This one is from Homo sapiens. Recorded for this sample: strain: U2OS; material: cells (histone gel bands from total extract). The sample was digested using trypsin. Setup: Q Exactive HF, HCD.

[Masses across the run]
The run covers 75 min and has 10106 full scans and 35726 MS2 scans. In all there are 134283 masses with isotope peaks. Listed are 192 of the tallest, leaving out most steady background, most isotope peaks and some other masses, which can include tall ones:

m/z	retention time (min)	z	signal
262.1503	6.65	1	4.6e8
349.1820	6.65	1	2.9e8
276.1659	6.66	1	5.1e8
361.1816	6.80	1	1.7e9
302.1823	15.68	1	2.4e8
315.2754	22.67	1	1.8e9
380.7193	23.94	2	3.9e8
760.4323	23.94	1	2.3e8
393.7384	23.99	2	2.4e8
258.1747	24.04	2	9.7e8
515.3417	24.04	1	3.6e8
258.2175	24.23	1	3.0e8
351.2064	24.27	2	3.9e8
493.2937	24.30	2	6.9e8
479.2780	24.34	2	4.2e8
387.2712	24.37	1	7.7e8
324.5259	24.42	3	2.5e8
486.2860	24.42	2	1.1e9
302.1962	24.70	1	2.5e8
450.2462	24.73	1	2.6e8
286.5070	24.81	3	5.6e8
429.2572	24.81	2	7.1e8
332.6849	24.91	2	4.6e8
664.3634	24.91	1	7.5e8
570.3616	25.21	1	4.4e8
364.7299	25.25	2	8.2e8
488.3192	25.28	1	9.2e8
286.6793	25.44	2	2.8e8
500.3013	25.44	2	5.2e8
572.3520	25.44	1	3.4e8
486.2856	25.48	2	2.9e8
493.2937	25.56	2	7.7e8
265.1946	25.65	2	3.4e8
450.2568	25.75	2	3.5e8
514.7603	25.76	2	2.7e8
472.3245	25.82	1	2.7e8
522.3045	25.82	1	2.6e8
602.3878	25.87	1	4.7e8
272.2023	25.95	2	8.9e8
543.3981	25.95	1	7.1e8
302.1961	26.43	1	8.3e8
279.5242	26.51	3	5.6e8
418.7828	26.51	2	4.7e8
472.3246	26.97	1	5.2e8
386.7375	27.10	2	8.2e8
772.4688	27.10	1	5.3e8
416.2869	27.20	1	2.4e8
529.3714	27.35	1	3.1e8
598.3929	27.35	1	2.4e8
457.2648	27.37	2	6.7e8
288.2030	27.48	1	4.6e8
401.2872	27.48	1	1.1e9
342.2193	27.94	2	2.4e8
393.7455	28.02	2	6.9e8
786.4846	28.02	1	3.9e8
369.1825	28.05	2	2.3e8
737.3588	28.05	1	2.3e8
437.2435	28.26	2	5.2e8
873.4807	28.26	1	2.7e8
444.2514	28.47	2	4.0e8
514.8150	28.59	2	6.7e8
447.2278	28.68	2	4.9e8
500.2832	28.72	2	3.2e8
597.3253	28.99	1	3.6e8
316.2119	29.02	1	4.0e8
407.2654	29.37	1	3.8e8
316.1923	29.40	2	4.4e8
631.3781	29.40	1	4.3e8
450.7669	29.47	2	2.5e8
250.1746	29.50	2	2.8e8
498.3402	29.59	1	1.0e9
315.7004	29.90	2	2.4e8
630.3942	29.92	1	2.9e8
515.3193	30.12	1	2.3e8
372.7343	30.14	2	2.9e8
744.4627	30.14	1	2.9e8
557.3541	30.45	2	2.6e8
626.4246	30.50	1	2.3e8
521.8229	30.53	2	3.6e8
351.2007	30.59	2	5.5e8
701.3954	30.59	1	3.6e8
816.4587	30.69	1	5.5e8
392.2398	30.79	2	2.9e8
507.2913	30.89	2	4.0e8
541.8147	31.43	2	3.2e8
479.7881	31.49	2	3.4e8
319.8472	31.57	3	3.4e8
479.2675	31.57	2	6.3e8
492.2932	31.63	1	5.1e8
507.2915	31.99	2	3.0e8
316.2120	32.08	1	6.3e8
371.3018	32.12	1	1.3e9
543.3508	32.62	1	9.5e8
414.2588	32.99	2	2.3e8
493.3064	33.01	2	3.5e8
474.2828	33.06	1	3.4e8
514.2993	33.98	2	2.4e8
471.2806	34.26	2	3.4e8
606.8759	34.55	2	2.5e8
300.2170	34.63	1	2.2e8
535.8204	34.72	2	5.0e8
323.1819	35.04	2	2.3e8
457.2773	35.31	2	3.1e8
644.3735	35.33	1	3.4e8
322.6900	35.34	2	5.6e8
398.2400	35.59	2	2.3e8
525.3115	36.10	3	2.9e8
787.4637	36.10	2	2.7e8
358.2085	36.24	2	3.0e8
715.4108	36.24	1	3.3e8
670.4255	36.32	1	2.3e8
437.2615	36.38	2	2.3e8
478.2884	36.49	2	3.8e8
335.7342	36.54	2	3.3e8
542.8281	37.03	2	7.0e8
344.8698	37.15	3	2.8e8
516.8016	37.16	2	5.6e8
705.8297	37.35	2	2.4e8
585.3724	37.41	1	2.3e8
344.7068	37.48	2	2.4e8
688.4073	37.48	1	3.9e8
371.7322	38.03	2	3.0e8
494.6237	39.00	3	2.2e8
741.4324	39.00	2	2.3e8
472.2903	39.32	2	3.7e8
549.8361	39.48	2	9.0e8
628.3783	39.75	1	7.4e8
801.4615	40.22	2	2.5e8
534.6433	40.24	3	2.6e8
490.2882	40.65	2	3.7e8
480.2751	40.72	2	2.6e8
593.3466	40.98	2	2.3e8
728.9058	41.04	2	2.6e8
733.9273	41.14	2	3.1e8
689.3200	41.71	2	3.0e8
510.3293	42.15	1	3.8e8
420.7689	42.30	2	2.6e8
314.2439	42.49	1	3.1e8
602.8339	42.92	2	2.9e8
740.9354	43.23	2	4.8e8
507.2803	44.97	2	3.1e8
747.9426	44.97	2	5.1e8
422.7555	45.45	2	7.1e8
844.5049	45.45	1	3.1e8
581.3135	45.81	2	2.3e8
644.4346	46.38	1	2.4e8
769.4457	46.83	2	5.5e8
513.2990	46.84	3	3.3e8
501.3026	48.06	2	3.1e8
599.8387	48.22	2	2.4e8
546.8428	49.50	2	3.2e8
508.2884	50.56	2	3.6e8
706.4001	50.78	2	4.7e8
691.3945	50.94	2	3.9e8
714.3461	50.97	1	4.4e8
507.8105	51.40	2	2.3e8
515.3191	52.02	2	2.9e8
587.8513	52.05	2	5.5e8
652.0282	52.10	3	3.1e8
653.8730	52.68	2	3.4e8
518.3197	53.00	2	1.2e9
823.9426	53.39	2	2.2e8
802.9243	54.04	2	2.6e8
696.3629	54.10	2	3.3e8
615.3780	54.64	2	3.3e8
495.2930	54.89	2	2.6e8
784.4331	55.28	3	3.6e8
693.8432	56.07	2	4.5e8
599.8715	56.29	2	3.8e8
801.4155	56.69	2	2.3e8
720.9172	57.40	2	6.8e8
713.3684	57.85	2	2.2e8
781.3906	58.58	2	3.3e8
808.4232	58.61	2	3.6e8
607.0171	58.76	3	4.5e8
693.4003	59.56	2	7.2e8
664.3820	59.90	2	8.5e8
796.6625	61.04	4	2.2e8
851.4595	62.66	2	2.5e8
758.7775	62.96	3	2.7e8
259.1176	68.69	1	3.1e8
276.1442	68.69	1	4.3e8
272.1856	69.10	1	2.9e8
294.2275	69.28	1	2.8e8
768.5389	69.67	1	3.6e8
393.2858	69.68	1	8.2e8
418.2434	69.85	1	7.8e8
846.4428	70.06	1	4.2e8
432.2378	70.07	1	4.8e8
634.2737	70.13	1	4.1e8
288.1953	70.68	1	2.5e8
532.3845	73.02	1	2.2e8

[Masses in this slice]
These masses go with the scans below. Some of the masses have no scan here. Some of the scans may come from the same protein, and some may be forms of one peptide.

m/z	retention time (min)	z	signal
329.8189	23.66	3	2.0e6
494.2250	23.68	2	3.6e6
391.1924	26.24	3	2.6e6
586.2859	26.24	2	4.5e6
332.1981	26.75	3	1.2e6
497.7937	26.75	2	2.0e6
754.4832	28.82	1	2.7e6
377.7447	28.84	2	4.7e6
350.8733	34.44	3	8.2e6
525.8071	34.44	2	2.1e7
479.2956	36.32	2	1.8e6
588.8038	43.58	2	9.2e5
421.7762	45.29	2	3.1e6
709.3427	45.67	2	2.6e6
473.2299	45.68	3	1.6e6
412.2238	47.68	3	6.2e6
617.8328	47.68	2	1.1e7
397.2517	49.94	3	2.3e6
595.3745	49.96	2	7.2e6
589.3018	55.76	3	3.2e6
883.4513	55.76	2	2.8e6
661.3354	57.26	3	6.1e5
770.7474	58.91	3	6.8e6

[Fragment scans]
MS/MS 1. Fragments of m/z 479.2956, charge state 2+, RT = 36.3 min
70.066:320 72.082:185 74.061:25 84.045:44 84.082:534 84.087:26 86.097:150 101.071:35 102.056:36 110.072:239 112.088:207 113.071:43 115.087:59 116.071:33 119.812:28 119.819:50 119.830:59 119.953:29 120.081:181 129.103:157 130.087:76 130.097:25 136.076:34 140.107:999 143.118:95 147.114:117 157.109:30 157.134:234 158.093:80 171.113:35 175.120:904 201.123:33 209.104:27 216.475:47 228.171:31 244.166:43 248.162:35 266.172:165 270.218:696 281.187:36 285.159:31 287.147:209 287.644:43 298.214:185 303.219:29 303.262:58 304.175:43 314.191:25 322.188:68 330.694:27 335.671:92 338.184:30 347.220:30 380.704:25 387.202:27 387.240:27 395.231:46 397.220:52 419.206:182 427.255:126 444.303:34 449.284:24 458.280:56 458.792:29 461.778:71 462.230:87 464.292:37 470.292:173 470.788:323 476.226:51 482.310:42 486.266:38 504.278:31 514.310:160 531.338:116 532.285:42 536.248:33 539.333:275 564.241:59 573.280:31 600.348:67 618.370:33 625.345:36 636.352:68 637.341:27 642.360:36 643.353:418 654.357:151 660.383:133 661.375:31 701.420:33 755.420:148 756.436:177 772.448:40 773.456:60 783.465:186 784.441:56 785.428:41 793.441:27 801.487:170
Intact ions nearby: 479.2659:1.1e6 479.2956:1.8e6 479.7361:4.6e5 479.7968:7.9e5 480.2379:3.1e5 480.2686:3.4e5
ID: K[Propionyl]LESLRR
P(correct): 90%
Alternatives: n/a
Source protein: ER membrane protein complex subunit 5 (MMGT1, Q8N4V1)
Peaks accounted for: E-H2O immonium (84.05) | L/I immonium (86.10) | E immonium (102.06) | R-NH3 immonium (112.09) | y(1)-H2O+ (157.11) | a(1)+ (157.13) | y(1)-NH3+ (158.09) | y(1)+ (175.12) | y(4)++ (266.17) | a(2)+ (270.22) | b(2)-NH3+ (281.19) | b(2)+ (298.21) | b(5)++ (314.19) | y(5)++ (330.69) | y(6)++ (387.24) | b(3)+ (427.26) | y(3)+ (444.30) | p-H2O++ (470.29) | p-NH3++ (470.79) | internal-ESLR (486.27) | y(4)-NH3+ (514.31) | y(4)+ (531.34) | y(5)-H2O+ (642.36) | y(5)-NH3+ (643.35) | y(5)+ (660.38) | y(6)-NH3+ (756.44) | y(6)+ (773.46) | b(6)+ (783.47)

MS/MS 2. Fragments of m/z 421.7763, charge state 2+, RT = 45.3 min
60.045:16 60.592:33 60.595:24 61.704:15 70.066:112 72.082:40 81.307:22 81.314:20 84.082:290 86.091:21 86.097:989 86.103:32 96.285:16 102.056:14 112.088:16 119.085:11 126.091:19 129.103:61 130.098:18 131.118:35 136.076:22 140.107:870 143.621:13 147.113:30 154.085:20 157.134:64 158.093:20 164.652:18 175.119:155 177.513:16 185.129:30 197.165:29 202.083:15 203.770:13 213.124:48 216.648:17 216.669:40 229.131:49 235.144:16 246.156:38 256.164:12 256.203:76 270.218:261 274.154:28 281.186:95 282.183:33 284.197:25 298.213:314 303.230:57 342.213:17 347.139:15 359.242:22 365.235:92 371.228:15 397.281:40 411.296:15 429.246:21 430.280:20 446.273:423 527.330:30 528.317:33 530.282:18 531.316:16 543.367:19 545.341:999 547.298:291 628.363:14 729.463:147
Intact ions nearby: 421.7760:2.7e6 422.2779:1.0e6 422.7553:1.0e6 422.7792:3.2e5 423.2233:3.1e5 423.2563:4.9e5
ID: LK[Propionyl]VSLAR
P(correct): 90%
Alternatives: n/a
Source protein: RNA-binding protein EWS (EWSR1, Q01844)
Peaks accounted for: S immonium (60.05) | V immonium (72.08) | L/I immonium (86.10) | R-NH3 immonium (112.09) | internal-LA-CO (157.13) | y(1)-NH3+ (158.09) | y(1)+ (175.12) | internal-LA (185.13) | y(2)-NH3+ (229.13) | y(2)+ (246.16) | internal-K[Propionyl]V-CO (256.20) | a(2)+ (270.22) | b(2)-NH3+ (281.19) | internal-K[Propionyl]V (284.20) | b(2)+ (298.21) | y(3)-NH3+ (342.21) | y(3)+ (359.24) | y(6)++ (365.24) | internal-K[Propionyl]VS (371.23) | b(3)+ (397.28) | y(4)-NH3+ (429.25) | y(4)+ (446.27) | y(5)-H2O+ (527.33) | y(5)-NH3+ (528.32) | y(5)+ (545.34) | y(6)+ (729.46)

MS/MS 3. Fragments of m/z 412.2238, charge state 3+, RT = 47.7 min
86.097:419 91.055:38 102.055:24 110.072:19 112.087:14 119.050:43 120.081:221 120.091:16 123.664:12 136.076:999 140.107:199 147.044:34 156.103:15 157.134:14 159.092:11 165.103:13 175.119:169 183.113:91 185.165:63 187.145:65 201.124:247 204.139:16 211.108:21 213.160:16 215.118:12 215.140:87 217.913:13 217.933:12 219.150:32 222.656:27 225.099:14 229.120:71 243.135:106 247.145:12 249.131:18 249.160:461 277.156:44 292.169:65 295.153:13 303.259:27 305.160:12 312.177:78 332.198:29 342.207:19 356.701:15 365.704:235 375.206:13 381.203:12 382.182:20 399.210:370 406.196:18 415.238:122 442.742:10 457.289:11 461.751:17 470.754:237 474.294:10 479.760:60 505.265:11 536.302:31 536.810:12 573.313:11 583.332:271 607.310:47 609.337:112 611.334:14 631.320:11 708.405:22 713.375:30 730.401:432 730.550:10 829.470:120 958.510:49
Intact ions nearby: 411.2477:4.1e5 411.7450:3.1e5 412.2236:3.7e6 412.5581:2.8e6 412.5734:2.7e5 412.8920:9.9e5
ID: YIEVFK[Propionyl]SHR
P(correct): 90%
Alternatives: n/a
Source protein: Heterogeneous nuclear ribonucleoprotein F (HNRNPF, P52597)
Peaks accounted for: L/I immonium (86.10) | E immonium (102.06) | H immonium (110.07) | R-NH3 immonium (112.09) | F immonium (120.08) | Y immonium (136.08) | y(1)+ (175.12) | internal-EV-CO (201.12) | internal-EV-H2O (211.11) | internal-IE-CO (215.14) | internal-VF-CO (219.15) | internal-SH (225.10) | internal-EV (229.12) | internal-IE (243.14) | internal-VF (247.15) | a(2)+ (249.16) | b(2)+ (277.16) | y(4)++ (292.17) | y(2)-NH3+ (295.15) | y(2)+ (312.18) | internal-FK[Propionyl] (332.20) | y(5)-H2O++ (356.70) | y(5)++ (365.70) | y(3)-H2O+ (381.20) | y(3)-NH3+ (382.18) | y(3)+ (399.21) | b(3)+ (406.20) | y(6)++ (415.24) | y(7)-H2O++ (470.75) | y(7)++ (479.76) | b(4)+ (505.27) | y(8)++ (536.30) | y(4)+ (583.33) | y(5)-NH3+ (713.38) | y(5)+ (730.40) | y(6)+ (829.47) | y(7)+ (958.51)

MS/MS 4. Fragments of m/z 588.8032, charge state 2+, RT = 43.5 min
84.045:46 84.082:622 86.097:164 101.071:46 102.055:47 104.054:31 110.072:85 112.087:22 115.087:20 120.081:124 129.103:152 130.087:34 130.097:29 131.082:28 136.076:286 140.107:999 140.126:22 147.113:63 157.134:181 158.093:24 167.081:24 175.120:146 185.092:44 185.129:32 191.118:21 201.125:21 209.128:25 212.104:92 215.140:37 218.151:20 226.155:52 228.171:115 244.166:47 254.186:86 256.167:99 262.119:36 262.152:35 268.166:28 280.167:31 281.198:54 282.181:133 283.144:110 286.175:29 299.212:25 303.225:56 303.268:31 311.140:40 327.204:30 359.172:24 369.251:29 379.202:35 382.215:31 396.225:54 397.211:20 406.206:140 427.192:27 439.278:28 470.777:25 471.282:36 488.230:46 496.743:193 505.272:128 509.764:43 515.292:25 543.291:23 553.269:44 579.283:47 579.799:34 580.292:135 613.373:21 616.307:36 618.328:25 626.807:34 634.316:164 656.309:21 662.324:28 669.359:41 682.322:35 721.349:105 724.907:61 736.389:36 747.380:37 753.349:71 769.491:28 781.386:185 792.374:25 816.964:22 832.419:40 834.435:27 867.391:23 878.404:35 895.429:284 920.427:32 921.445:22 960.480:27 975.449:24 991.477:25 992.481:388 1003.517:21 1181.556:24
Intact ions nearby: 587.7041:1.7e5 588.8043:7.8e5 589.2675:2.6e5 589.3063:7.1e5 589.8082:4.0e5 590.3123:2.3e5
ID: K[Propionyl]PNFEVGSSR
P(correct): 85%
Alternatives: another sequence or form (15%)
Source protein: Anamorsin (CIAPIN1, Q6FI81)
Peaks accounted for: E-H2O immonium (84.05) | E immonium (102.06) | R-NH3 immonium (112.09) | F immonium (120.08) | a(1)+ (157.13) | y(1)-NH3+ (158.09) | y(1)+ (175.12) | a(2)+ (254.19) | y(2)+ (262.15) | b(2)+ (282.18) | internal-PNF (359.17) | b(3)-NH3+ (379.20) | b(3)+ (396.23) | y(4)+ (406.21) | y(9)-NH3++ (488.23) | y(9)++ (496.74) | y(5)+ (505.27) | b(4)+ (543.29) | p-H2O++ (579.80) | p-NH3++ (580.29) | y(6)-H2O+ (616.31) | y(6)+ (634.32) | y(7)+ (781.39) | y(8)-NH3+ (878.40) | y(8)+ (895.43) | y(9)-NH3+ (975.45) | y(9)+ (992.48)

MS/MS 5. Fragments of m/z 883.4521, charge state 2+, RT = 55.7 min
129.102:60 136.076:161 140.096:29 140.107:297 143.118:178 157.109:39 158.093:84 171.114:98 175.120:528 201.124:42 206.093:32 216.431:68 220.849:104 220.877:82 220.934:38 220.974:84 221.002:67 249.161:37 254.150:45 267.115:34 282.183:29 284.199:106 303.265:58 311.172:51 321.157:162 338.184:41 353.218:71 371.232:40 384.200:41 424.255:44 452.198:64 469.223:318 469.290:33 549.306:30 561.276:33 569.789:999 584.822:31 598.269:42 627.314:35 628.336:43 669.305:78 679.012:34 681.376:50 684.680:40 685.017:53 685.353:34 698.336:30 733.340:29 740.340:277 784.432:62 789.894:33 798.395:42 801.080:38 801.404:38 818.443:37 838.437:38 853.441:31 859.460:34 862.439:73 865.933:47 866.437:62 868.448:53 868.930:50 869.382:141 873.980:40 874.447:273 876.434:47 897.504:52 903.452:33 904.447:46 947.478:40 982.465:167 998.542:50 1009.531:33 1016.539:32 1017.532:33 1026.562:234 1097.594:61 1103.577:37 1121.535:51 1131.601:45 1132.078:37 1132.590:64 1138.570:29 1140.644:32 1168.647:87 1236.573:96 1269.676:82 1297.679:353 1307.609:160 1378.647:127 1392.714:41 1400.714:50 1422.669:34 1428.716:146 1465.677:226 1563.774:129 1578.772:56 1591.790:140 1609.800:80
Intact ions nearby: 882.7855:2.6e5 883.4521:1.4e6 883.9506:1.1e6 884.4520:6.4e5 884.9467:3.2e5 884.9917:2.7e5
ID: GIISAADRLEAAEMYR
P(correct): 99%
Alternatives: n/a
Source protein: Uridine 5'-monophosphate synthase (UMPS, P11172)
Peaks accounted for: Y immonium (136.08) | a(2)+ (143.12) | y(1)-H2O+ (157.11) | y(1)-NH3+ (158.09) | b(2)+ (171.11) | y(1)+ (175.12) | internal-IS (201.12) | b(3)+ (284.20) | y(2)-NH3+ (321.16) | y(2)+ (338.18) | b(4)-H2O+ (353.22) | b(4)+ (371.23) | b(8)-NH3++ (384.20) | b(5)-H2O+ (424.26) | y(3)-NH3+ (452.20) | y(3)+ (469.22) | b(11)++ (549.31) | y(9)-NH3++ (561.28) | y(9)++ (569.79) | b(12)++ (584.82) | y(4)+ (598.27) | b(7)+ (628.34) | y(5)+ (669.31) | y(12)++ (698.34) | y(13)-NH3++ (733.34) | y(6)+ (740.34) | b(8)+ (784.43) | y(14)-NH3++ (789.89) | y(14)++ (798.40) | y(7)+ (869.38) | p-H2O++ (874.45) | b(9)+ (897.50) | y(8)+ (982.47) | b(10)-NH3+ (1009.53) | b(10)+ (1026.56) | b(11)+ (1097.59) | y(9)-NH3+ (1121.54) | y(9)+ (1138.57) | a(12)+ (1140.64) | b(12)+ (1168.65) | y(10)-NH3+ (1236.57) | a(13)+ (1269.68) | b(13)+ (1297.68) | y(11)-NH3+ (1307.61) | y(12)-NH3+ (1378.65) | b(14)+ (1428.72) | y(13)-NH3+ (1465.68) | y(14)-NH3+ (1578.77) | b(15)+ (1591.79)

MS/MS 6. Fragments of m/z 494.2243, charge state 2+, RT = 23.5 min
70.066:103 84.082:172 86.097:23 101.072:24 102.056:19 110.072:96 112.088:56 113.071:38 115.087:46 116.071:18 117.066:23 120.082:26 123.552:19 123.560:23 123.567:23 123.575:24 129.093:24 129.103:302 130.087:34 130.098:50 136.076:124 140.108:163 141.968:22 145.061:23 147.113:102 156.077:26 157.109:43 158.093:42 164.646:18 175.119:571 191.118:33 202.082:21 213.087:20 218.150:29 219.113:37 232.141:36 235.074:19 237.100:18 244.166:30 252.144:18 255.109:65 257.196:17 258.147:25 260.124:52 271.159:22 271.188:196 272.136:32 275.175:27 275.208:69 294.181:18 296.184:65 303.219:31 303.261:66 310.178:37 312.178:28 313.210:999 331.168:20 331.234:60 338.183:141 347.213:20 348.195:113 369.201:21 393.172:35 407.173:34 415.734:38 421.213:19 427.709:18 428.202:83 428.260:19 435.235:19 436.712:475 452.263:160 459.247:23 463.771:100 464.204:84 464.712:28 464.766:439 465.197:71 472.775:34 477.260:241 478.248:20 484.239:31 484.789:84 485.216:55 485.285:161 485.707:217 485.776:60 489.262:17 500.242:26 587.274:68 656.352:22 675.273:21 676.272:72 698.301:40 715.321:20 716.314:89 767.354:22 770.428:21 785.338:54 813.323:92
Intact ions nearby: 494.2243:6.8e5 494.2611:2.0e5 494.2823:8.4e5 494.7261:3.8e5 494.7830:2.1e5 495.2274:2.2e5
ID: DRESMGHR
P(correct): 99%
Alternatives: n/a
Source protein: Heterogeneous nuclear ribonucleoprotein F (HNRNPF, P52597)
Peaks accounted for: E immonium (102.06) | H immonium (110.07) | R-NH3 immonium (112.09) | y(1)-H2O+ (157.11) | y(1)-NH3+ (158.09) | y(1)+ (175.12) | b(2)-NH3+ (255.11) | b(2)+ (272.14) | y(2)+ (312.18) | y(3)+ (369.20) | b(7)++ (407.17) | y(7)-H2O++ (427.71) | y(7)-NH3++ (428.20) | y(7)++ (436.71) | p-H2O++ (485.22) | y(4)+ (500.24) | y(5)+ (587.27) | b(6)+ (676.27) | y(6)-H2O+ (698.30) | y(6)+ (716.31)

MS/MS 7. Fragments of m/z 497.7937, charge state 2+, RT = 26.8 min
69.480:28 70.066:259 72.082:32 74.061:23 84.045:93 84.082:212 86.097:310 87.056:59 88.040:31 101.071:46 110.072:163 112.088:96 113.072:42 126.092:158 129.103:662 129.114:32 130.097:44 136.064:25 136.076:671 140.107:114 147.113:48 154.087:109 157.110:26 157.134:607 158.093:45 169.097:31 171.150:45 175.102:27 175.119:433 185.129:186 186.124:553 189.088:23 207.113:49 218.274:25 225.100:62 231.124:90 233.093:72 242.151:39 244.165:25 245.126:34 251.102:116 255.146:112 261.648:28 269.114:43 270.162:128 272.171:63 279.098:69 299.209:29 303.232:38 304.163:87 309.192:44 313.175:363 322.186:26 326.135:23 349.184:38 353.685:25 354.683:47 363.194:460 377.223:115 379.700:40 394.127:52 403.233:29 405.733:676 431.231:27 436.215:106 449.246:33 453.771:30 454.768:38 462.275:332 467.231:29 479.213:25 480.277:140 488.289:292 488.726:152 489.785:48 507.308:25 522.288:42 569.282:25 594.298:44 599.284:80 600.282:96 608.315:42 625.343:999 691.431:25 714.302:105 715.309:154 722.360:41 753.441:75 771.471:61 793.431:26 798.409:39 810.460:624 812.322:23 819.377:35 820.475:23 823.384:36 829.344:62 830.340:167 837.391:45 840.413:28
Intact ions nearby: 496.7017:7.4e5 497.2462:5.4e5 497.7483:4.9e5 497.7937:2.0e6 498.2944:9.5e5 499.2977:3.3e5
ID: ALGKHK[Propionyl]ER
P(correct): 90%
Alternatives: n/a
Source protein: Heterogeneous nuclear ribonucleoprotein F (HNRNPF, P52597) (or a close relative)
Peaks accounted for: E-H2O immonium (84.05) | K-NH3 immonium (84.08) | L/I immonium (86.10) | H immonium (110.07) | R-NH3 immonium (112.09) | R immonium (129.11) | y(1)-H2O+ (157.11) | a(2)+ (157.13) | y(1)-NH3+ (158.09) | y(1)+ (175.12) | b(2)+ (185.13) | internal-GK (186.12) | b(3)+ (242.15) | internal-LGK (299.21) | y(2)+ (304.16) | y(4)++ (313.18) | internal-HK[Propionyl] (322.19) | y(5)++ (377.22) | y(6)++ (405.73) | y(7)++ (462.28) | y(3)+ (488.29) | b(5)+ (507.31) | y(4)-NH3+ (608.32) | y(4)+ (625.34) | b(6)+ (691.43) | y(5)+ (753.44) | y(6)-NH3+ (793.43) | y(6)+ (810.46) | b(7)+ (820.48)

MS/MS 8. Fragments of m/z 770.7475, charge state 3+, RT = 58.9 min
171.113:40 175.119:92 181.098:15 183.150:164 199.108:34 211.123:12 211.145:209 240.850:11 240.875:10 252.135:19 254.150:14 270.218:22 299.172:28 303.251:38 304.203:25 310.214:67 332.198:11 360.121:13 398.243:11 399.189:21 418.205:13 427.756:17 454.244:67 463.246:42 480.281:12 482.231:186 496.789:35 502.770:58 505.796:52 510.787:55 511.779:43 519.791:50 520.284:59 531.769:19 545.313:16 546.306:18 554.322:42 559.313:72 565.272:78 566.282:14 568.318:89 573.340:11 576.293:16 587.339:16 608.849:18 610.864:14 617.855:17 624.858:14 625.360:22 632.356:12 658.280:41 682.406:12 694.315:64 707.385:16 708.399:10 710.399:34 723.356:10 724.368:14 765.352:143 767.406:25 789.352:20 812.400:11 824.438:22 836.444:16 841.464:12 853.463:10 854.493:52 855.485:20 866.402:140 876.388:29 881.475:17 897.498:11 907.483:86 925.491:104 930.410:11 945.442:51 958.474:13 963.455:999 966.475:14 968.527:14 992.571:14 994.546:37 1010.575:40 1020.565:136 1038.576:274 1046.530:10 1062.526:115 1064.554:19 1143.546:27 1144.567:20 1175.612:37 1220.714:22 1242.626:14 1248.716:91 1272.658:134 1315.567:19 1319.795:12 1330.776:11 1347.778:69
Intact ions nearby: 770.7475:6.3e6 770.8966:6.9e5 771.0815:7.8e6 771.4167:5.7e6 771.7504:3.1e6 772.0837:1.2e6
ID: unidentified

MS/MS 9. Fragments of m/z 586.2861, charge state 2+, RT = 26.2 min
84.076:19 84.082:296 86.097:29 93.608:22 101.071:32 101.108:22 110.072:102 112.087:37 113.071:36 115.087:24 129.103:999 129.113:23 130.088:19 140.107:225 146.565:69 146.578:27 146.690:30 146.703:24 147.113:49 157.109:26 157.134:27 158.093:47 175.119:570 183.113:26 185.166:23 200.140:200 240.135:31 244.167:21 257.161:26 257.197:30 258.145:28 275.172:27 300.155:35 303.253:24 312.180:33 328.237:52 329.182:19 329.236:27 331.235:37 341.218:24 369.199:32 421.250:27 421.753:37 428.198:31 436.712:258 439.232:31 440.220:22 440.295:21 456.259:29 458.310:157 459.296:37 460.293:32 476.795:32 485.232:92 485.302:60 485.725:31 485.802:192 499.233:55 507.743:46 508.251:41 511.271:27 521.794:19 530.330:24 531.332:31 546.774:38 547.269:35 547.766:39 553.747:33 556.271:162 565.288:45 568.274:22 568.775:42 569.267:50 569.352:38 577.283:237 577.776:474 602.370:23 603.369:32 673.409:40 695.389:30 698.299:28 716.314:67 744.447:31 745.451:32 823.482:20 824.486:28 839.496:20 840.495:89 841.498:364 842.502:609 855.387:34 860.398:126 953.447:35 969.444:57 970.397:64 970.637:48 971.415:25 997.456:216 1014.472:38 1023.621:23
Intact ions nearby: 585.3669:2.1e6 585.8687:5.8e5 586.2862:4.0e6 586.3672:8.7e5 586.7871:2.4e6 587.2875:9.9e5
Relative to scan 6, this peptide measures about 184.12 Da heavier. Recurring here: that scan's y(1)+, y(2)+, y(3)+, y(6)+ and y(7)++. Shifted by that mass, divided by the ion's charge: that scan's b(2)+ to 456.26 (b(3)+ here), b(6)+ to 860.40 (b(7)+ here), b(7)++ to 499.23 (b(8)++ here).
ID: K[Propionyl]DRESMGHR
P(correct): 90%
Alternatives: n/a
Source protein: Heterogeneous nuclear ribonucleoprotein F (HNRNPF, P52597)
Peaks accounted for: H immonium (110.07) | R-NH3 immonium (112.09) | R immonium (129.11) | y(1)-H2O+ (157.11) | a(1)+ (157.13) | y(1)-NH3+ (158.09) | y(1)+ (175.12) | b(2)+ (300.16) | y(2)+ (312.18) | y(3)+ (369.20) | y(7)-NH3++ (428.20) | y(7)++ (436.71) | b(3)-NH3+ (439.23) | b(3)+ (456.26) | b(8)++ (499.23) | b(4)-NH3+ (568.27) | y(5)-H2O+ (569.27) | p-H2O++ (577.28) | p-NH3++ (577.78) | y(6)-H2O+ (698.30) | y(6)+ (716.31) | y(7)-NH3+ (855.39) | b(7)+ (860.40) | y(8)-H2O+ (969.44) | b(8)+ (997.46)

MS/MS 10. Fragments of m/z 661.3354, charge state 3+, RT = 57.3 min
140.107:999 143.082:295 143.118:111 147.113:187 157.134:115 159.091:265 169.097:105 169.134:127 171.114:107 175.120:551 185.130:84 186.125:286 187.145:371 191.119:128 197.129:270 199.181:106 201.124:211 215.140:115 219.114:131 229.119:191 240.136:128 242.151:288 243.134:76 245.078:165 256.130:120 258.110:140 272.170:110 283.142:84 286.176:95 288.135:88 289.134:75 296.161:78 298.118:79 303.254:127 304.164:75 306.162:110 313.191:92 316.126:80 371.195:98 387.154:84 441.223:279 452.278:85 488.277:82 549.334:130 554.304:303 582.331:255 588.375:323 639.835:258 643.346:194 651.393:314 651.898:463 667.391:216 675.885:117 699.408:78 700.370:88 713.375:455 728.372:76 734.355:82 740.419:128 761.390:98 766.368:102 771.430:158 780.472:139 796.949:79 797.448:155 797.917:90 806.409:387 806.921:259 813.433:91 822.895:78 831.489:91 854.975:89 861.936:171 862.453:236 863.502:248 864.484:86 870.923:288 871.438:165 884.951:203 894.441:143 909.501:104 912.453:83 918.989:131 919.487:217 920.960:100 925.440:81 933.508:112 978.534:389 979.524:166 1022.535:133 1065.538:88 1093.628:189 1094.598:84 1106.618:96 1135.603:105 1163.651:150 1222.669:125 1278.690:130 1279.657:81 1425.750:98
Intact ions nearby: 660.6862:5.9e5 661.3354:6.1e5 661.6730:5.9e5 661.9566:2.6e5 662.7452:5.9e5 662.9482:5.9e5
ID: AAVEWFDGKDFQGSK[Propionyl]LK
P(correct): 80%
Alternatives: AAVEWFDGKDFQGSKLK[Propionyl] (5%)
The site of the modification is ambiguous.
Source protein: RNA-binding protein EWS (EWSR1, Q01844)
Peaks accounted for, assuming the first: b(2)+ (143.08) | y(1)+ (147.11) | W immonium (159.09) | b(3)+ (242.15) | y(5)-NH3++ (286.18) | b(4)+ (371.20) | y(10)++ (582.33) | y(5)+ (588.38) | y(11)++ (639.84) | y(6)-NH3+ (699.41) | y(12)++ (713.38) | y(13)++ (806.41) | y(14)-H2O++ (861.94) | y(7)+ (863.50) | y(14)++ (870.92) | y(8)+ (978.53) | y(9)+ (1106.62) | y(10)+ (1163.65) | y(11)+ (1278.69) | y(12)+ (1425.75)

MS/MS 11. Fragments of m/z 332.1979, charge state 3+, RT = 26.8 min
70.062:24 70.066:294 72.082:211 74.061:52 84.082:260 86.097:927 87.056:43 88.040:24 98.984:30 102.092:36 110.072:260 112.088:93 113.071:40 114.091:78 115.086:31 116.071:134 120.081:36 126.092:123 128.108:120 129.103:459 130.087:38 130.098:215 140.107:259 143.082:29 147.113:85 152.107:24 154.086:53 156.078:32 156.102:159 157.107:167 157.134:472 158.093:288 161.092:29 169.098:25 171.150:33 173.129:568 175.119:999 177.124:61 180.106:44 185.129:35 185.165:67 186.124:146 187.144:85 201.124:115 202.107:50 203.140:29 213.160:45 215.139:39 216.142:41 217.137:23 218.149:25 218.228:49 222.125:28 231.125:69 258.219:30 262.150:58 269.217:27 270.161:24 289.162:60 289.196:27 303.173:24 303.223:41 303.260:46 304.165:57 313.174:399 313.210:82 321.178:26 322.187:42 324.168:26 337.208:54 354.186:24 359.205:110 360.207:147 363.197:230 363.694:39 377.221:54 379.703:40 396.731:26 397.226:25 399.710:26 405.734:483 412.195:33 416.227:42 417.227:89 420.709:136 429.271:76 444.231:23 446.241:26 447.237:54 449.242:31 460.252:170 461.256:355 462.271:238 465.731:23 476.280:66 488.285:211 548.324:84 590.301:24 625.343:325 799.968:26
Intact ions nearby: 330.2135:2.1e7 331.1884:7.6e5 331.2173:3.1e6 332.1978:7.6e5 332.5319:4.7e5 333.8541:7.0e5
The same neutral mass as scan 7, in a different charge state and at about the same time. Recurring here: scan 7's y(1)+, y(2)+, y(3)+, y(4)+, y(4)++, y(5)++, y(6)++ and y(7)++.
ID: ALGKHK[Propionyl]ER
P(correct): 90%
Alternatives: n/a
Source protein: Heterogeneous nuclear ribonucleoprotein F (HNRNPF, P52597) (or a close relative)
Peaks accounted for: K-NH3 immonium (84.08) | L/I immonium (86.10) | H immonium (110.07) | R-NH3 immonium (112.09) | y(1)-H2O+ (157.11) | a(2)+ (157.13) | y(1)-NH3+ (158.09) | y(1)+ (175.12) | b(2)+ (185.13) | internal-GK (186.12) | y(2)+ (304.17) | y(4)++ (313.17) | internal-HK[Propionyl] (322.19) | b(6)-H2O++ (337.21) | y(5)++ (377.22) | y(6)-H2O++ (396.73) | y(6)-NH3++ (397.23) | y(6)++ (405.73) | y(7)++ (462.27) | y(3)+ (488.29) | y(4)+ (625.34)

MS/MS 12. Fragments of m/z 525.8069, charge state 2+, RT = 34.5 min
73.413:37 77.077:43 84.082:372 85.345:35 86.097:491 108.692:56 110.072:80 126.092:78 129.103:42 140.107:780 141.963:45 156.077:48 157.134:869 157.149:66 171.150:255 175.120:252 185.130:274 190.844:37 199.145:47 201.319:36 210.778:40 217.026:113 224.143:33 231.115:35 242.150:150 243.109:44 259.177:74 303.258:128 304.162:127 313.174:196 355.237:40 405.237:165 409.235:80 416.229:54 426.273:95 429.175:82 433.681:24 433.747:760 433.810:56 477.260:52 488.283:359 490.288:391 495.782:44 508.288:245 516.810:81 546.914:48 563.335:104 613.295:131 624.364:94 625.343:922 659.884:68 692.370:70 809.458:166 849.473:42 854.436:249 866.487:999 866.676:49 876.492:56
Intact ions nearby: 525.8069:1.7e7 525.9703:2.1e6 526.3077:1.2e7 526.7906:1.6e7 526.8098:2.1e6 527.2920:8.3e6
Relative to scan 7, this peptide measures about 56.03 Da heavier. The peaks in common include scan 7's b(2)+, b(3)+, y(1)+, y(2)+, y(3)+, y(4)+ and y(4)++. Shifted by that mass, divided by the ion's charge: that scan's b(5)+ to 563.34, b(7)+ to 876.49, y(5)+ to 809.46, y(5)++ to 405.24, y(6)+ to 866.49.
ID: ALGK[Propionyl]HK[Propionyl]ER
P(correct): 90%
Alternatives: n/a
Source protein: Heterogeneous nuclear ribonucleoprotein F (HNRNPF, P52597) (or a close relative)
Peaks accounted for: L/I immonium (86.10) | H immonium (110.07) | a(2)+ (157.13) | y(1)+ (175.12) | b(2)+ (185.13) | b(3)-H2O+ (224.14) | b(3)+ (242.15) | y(2)+ (304.16) | y(4)++ (313.17) | internal-LGK[Propionyl] (355.24) | y(5)++ (405.24) | b(4)+ (426.27) | y(6)++ (433.75) | y(3)+ (488.28) | y(7)++ (490.29) | b(5)+ (563.34) | y(4)+ (625.34) | y(5)+ (809.46) | y(6)+ (866.49) | b(7)+ (876.49)

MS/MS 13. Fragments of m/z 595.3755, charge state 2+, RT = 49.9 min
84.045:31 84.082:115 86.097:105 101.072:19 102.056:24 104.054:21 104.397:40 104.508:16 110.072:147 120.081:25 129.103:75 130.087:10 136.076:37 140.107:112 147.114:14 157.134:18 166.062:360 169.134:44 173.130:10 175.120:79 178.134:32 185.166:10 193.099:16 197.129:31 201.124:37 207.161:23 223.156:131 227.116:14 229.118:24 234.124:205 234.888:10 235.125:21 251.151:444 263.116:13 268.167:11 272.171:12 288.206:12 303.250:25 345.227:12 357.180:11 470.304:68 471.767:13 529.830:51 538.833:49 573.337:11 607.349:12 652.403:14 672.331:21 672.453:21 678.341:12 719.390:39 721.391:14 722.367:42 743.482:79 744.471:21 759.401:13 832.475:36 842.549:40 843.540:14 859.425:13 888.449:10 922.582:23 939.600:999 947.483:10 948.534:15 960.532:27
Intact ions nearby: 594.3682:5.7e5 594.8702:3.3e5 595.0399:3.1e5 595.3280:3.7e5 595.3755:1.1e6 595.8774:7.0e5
ID: IHPVASK[Propionyl]LLR
P(correct): 85%
Alternatives: another sequence or form (15%)
Source protein: Uridine 5'-monophosphate synthase (UMPS, P11172)
Peaks accounted for: L/I immonium (86.10) | H immonium (110.07) | internal-PV-CO (169.13) | y(1)+ (175.12) | internal-PV (197.13) | a(2)+ (223.16) | b(2)+ (251.15) | internal-PVA (268.17) | y(2)+ (288.21) | y(8)++ (470.30) | y(9)-H2O++ (529.83) | y(9)++ (538.83) | internal-PVASK[Propionyl]L (652.40) | y(6)+ (743.48) | y(7)+ (842.55) | y(8)-NH3+ (922.58) | y(8)+ (939.60)

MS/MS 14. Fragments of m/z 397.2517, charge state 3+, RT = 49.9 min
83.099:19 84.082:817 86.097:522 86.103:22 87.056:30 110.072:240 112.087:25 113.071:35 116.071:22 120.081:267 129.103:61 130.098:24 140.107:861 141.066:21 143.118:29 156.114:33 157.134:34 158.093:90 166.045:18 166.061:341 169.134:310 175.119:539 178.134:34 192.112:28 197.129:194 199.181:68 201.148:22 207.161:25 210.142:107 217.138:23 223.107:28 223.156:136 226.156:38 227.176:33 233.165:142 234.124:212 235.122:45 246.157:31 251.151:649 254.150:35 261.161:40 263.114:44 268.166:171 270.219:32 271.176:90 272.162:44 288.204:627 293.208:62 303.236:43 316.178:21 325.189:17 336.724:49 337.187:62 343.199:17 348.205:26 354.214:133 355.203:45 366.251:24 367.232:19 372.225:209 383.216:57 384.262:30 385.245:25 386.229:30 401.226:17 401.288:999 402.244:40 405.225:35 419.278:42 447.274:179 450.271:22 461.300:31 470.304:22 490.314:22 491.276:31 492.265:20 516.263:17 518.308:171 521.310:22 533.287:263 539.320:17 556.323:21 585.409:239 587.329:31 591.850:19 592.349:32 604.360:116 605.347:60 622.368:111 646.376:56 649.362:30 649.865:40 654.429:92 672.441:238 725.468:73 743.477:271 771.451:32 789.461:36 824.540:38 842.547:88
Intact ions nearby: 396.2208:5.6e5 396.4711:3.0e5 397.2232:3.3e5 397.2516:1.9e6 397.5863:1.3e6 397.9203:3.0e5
The same neutral mass as scan 13, at another charge and at about the same time. The peaks in common include scan 13's b(2)+, y(1)+, y(2)+, y(6)+, y(7)+ and y(8)++.
ID: IHPVASK[Propionyl]LLR
P(correct): 90%
Alternatives: n/a
Source protein: Uridine 5'-monophosphate synthase (UMPS, P11172)
Peaks accounted for: L/I immonium (86.10) | H immonium (110.07) | R-NH3 immonium (112.09) | y(1)-NH3+ (158.09) | internal-PV-CO (169.13) | y(1)+ (175.12) | internal-PV (197.13) | internal-LL-CO (199.18) | y(3)++ (201.15) | a(2)+ (223.16) | internal-LL (227.18) | b(2)+ (251.15) | internal-SK[Propionyl]-H2O (254.15) | internal-PVA (268.17) | y(2)-NH3+ (271.18) | internal-SK[Propionyl] (272.16) | y(2)+ (288.20) | y(4)++ (293.21) | internal-ASK[Propionyl]-H2O (325.19) | y(5)++ (336.72) | internal-ASK[Propionyl] (343.20) | b(3)+ (348.21) | internal-SK[Propionyl]L-H2O (367.23) | y(3)-NH3+ (384.26) | internal-SK[Propionyl]L (385.25) | b(7)-H2O++ (386.23) | y(3)+ (401.29) | internal-HPVA (405.23) | a(4)+ (419.28) | b(4)+ (447.27) | y(8)-H2O++ (461.30) | y(8)++ (470.30) | a(5)+ (490.31) | b(5)+ (518.31) | internal-PVASK[Propionyl] (539.32) | y(4)+ (585.41) | b(6)-H2O+ (587.33) | b(6)+ (605.35) | y(5)-H2O+ (654.43) | y(5)+ (672.44) | y(6)-H2O+ (725.47) | y(6)+ (743.48) | b(7)-H2O+ (771.45) | b(7)+ (789.46) | y(7)-H2O+ (824.54) | y(7)+ (842.55)

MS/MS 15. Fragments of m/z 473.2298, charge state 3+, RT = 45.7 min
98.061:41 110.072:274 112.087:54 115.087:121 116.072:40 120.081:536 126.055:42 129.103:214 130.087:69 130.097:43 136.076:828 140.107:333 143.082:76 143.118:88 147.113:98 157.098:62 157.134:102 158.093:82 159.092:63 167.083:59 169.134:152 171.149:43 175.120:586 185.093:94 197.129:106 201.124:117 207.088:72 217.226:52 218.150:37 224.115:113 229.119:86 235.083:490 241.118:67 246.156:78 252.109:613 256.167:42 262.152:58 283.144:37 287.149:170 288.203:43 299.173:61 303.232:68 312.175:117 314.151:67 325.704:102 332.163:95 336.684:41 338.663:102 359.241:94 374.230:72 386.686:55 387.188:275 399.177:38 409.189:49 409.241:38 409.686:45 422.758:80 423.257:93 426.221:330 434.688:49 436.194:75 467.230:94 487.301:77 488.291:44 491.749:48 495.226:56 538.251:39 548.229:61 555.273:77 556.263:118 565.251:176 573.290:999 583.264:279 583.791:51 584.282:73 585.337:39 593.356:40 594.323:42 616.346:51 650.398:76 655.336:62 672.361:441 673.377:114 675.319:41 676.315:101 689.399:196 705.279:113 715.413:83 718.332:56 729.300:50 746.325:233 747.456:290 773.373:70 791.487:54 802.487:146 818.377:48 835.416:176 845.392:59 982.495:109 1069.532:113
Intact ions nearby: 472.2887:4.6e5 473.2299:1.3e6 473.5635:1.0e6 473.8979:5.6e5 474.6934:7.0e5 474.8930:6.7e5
ID: NHPSFYVFNHR
P(correct): 99%
Alternatives: n/a
Source protein: ER membrane protein complex subunit 5 (MMGT1, Q8N4V1)
Peaks accounted for: H immonium (110.07) | R-NH3 immonium (112.09) | F immonium (120.08) | Y immonium (136.08) | internal-PS-CO (157.10) | y(1)-NH3+ (158.09) | internal-PS-H2O (167.08) | y(1)+ (175.12) | internal-PS (185.09) | a(2)+ (224.12) | b(2)-NH3+ (235.08) | b(2)+ (252.11) | y(4)++ (287.15) | y(2)+ (312.18) | internal-PSF-H2O (314.15) | internal-PSF (332.16) | y(5)++ (336.68) | internal-FNH (399.18) | y(3)-NH3+ (409.19) | y(3)+ (426.22) | b(4)+ (436.19) | p-H2O+++ (467.23) | y(7)++ (491.75) | internal-PSFY (495.23) | y(4)-NH3+ (556.26) | b(5)-H2O+ (565.25) | y(4)+ (573.29) | b(5)+ (583.26) | y(9)++ (583.79) | y(5)-NH3+ (655.34) | y(5)+ (672.36) | a(6)+ (718.33) | b(6)-NH3+ (729.30) | b(6)+ (746.33) | y(6)+ (835.42) | b(7)+ (845.39) | y(7)+ (982.50) | y(8)+ (1069.53)

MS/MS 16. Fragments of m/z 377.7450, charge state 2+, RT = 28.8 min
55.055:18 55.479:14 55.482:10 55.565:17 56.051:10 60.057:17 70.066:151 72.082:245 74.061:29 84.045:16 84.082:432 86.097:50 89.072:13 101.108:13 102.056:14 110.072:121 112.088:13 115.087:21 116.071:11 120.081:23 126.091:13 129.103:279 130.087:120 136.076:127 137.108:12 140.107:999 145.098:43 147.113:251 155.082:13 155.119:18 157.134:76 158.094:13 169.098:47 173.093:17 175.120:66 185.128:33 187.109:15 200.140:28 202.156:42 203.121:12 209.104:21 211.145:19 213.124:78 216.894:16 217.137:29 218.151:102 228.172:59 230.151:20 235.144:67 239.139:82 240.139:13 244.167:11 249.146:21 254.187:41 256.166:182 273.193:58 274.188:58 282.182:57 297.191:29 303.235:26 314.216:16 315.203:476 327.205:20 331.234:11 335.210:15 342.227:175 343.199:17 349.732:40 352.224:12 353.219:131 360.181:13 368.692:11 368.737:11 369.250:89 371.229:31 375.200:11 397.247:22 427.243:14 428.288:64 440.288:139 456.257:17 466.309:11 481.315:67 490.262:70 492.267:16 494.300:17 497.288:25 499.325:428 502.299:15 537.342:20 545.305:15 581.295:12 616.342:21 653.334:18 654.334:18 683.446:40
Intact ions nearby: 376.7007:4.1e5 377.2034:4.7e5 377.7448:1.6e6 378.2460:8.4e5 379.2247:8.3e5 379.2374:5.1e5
ID: LAAK[Propionyl]APK
P(correct): 90%
Alternatives: n/a
Source protein: SWI/SNF-related matrix-associated actin-dependent regulator of chromatin subfamily A member 1 (SMARCA1, P28370)
Peaks accounted for: P immonium (70.07) | K-NH3 immonium (84.08) | L/I immonium (86.10) | K immonium (101.11) | y(1)-H2O+ (129.10) | y(1)-NH3+ (130.09) | y(1)+ (147.11) | a(2)+ (157.13) | b(2)+ (185.13) | a(3)+ (228.17) | y(2)+ (244.17) | b(3)+ (256.17) | y(3)-H2O+ (297.19) | y(3)+ (315.20) | internal-AAK[Propionyl] (327.21) | internal-K[Propionyl]AP (353.22) | p-H2O++ (368.74) | b(4)+ (440.29) | y(4)-H2O+ (481.32) | b(5)-NH3+ (494.30) | y(4)+ (499.33)

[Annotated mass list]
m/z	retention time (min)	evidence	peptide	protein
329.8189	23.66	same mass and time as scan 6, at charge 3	DRESMGHR	HNRNPF
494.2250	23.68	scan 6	DRESMGHR	HNRNPF
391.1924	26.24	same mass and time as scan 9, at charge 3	K[Propionyl]DRESMGHR	HNRNPF
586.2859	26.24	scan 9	K[Propionyl]DRESMGHR	HNRNPF
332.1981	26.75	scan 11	ALGKHK[Propionyl]ER	HNRNPF (or a close relative)
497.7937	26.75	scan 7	ALGKHK[Propionyl]ER	HNRNPF (or a close relative)
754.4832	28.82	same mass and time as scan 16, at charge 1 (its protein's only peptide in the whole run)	LAAK[Propionyl]APK	SMARCA1 (rests on one peptide)
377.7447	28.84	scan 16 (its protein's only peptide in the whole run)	LAAK[Propionyl]APK	SMARCA1 (rests on one peptide)
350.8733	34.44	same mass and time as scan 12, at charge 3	ALGK[Propionyl]HK[Propionyl]ER	HNRNPF (or a close relative)
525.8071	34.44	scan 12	ALGK[Propionyl]HK[Propionyl]ER	HNRNPF (or a close relative)
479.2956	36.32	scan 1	K[Propionyl]LESLRR	MMGT1
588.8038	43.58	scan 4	K[Propionyl]PNFEVGSSR	CIAPIN1
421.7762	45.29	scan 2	LK[Propionyl]VSLAR	EWSR1
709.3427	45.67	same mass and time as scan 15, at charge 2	NHPSFYVFNHR	MMGT1
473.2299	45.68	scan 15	NHPSFYVFNHR	MMGT1
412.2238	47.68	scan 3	YIEVFK[Propionyl]SHR	HNRNPF
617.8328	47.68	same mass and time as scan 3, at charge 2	YIEVFK[Propionyl]SHR	HNRNPF
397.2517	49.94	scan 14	IHPVASK[Propionyl]LLR	UMPS
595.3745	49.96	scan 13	IHPVASK[Propionyl]LLR	UMPS
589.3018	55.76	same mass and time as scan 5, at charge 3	GIISAADRLEAAEMYR	UMPS
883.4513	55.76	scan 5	GIISAADRLEAAEMYR	UMPS
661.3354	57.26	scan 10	AAVEWFDGKDFQGSK[Propionyl]LK (site uncertain)	EWSR1
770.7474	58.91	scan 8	unassigned	-

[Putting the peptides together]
- Scans 1 and 15: 2 peptides of ER membrane protein complex subunit 5 (MMGT1, Q8N4V1). These scans cover residues 86-96 and 125-131 of its 131 residues.
- Scans 2 and 10: 2 peptides of RNA-binding protein EWS (EWSR1, Q01844). These scans cover residues 425-446 of its 656 residues.
- Scans 3, 6, 7, 9, 11 and 12: 4 peptides of Heterogeneous nuclear ribonucleoprotein F (HNRNPF, P52597). These scans cover residues 73-90 and 168-175 of its 415 residues. 1 of the peptides could also come from a close relative.
- Scans 5, 13 and 14: 2 peptides of Uridine 5'-monophosphate synthase (UMPS, P11172). These scans cover residues 236-245 and 452-467 of its 480 residues.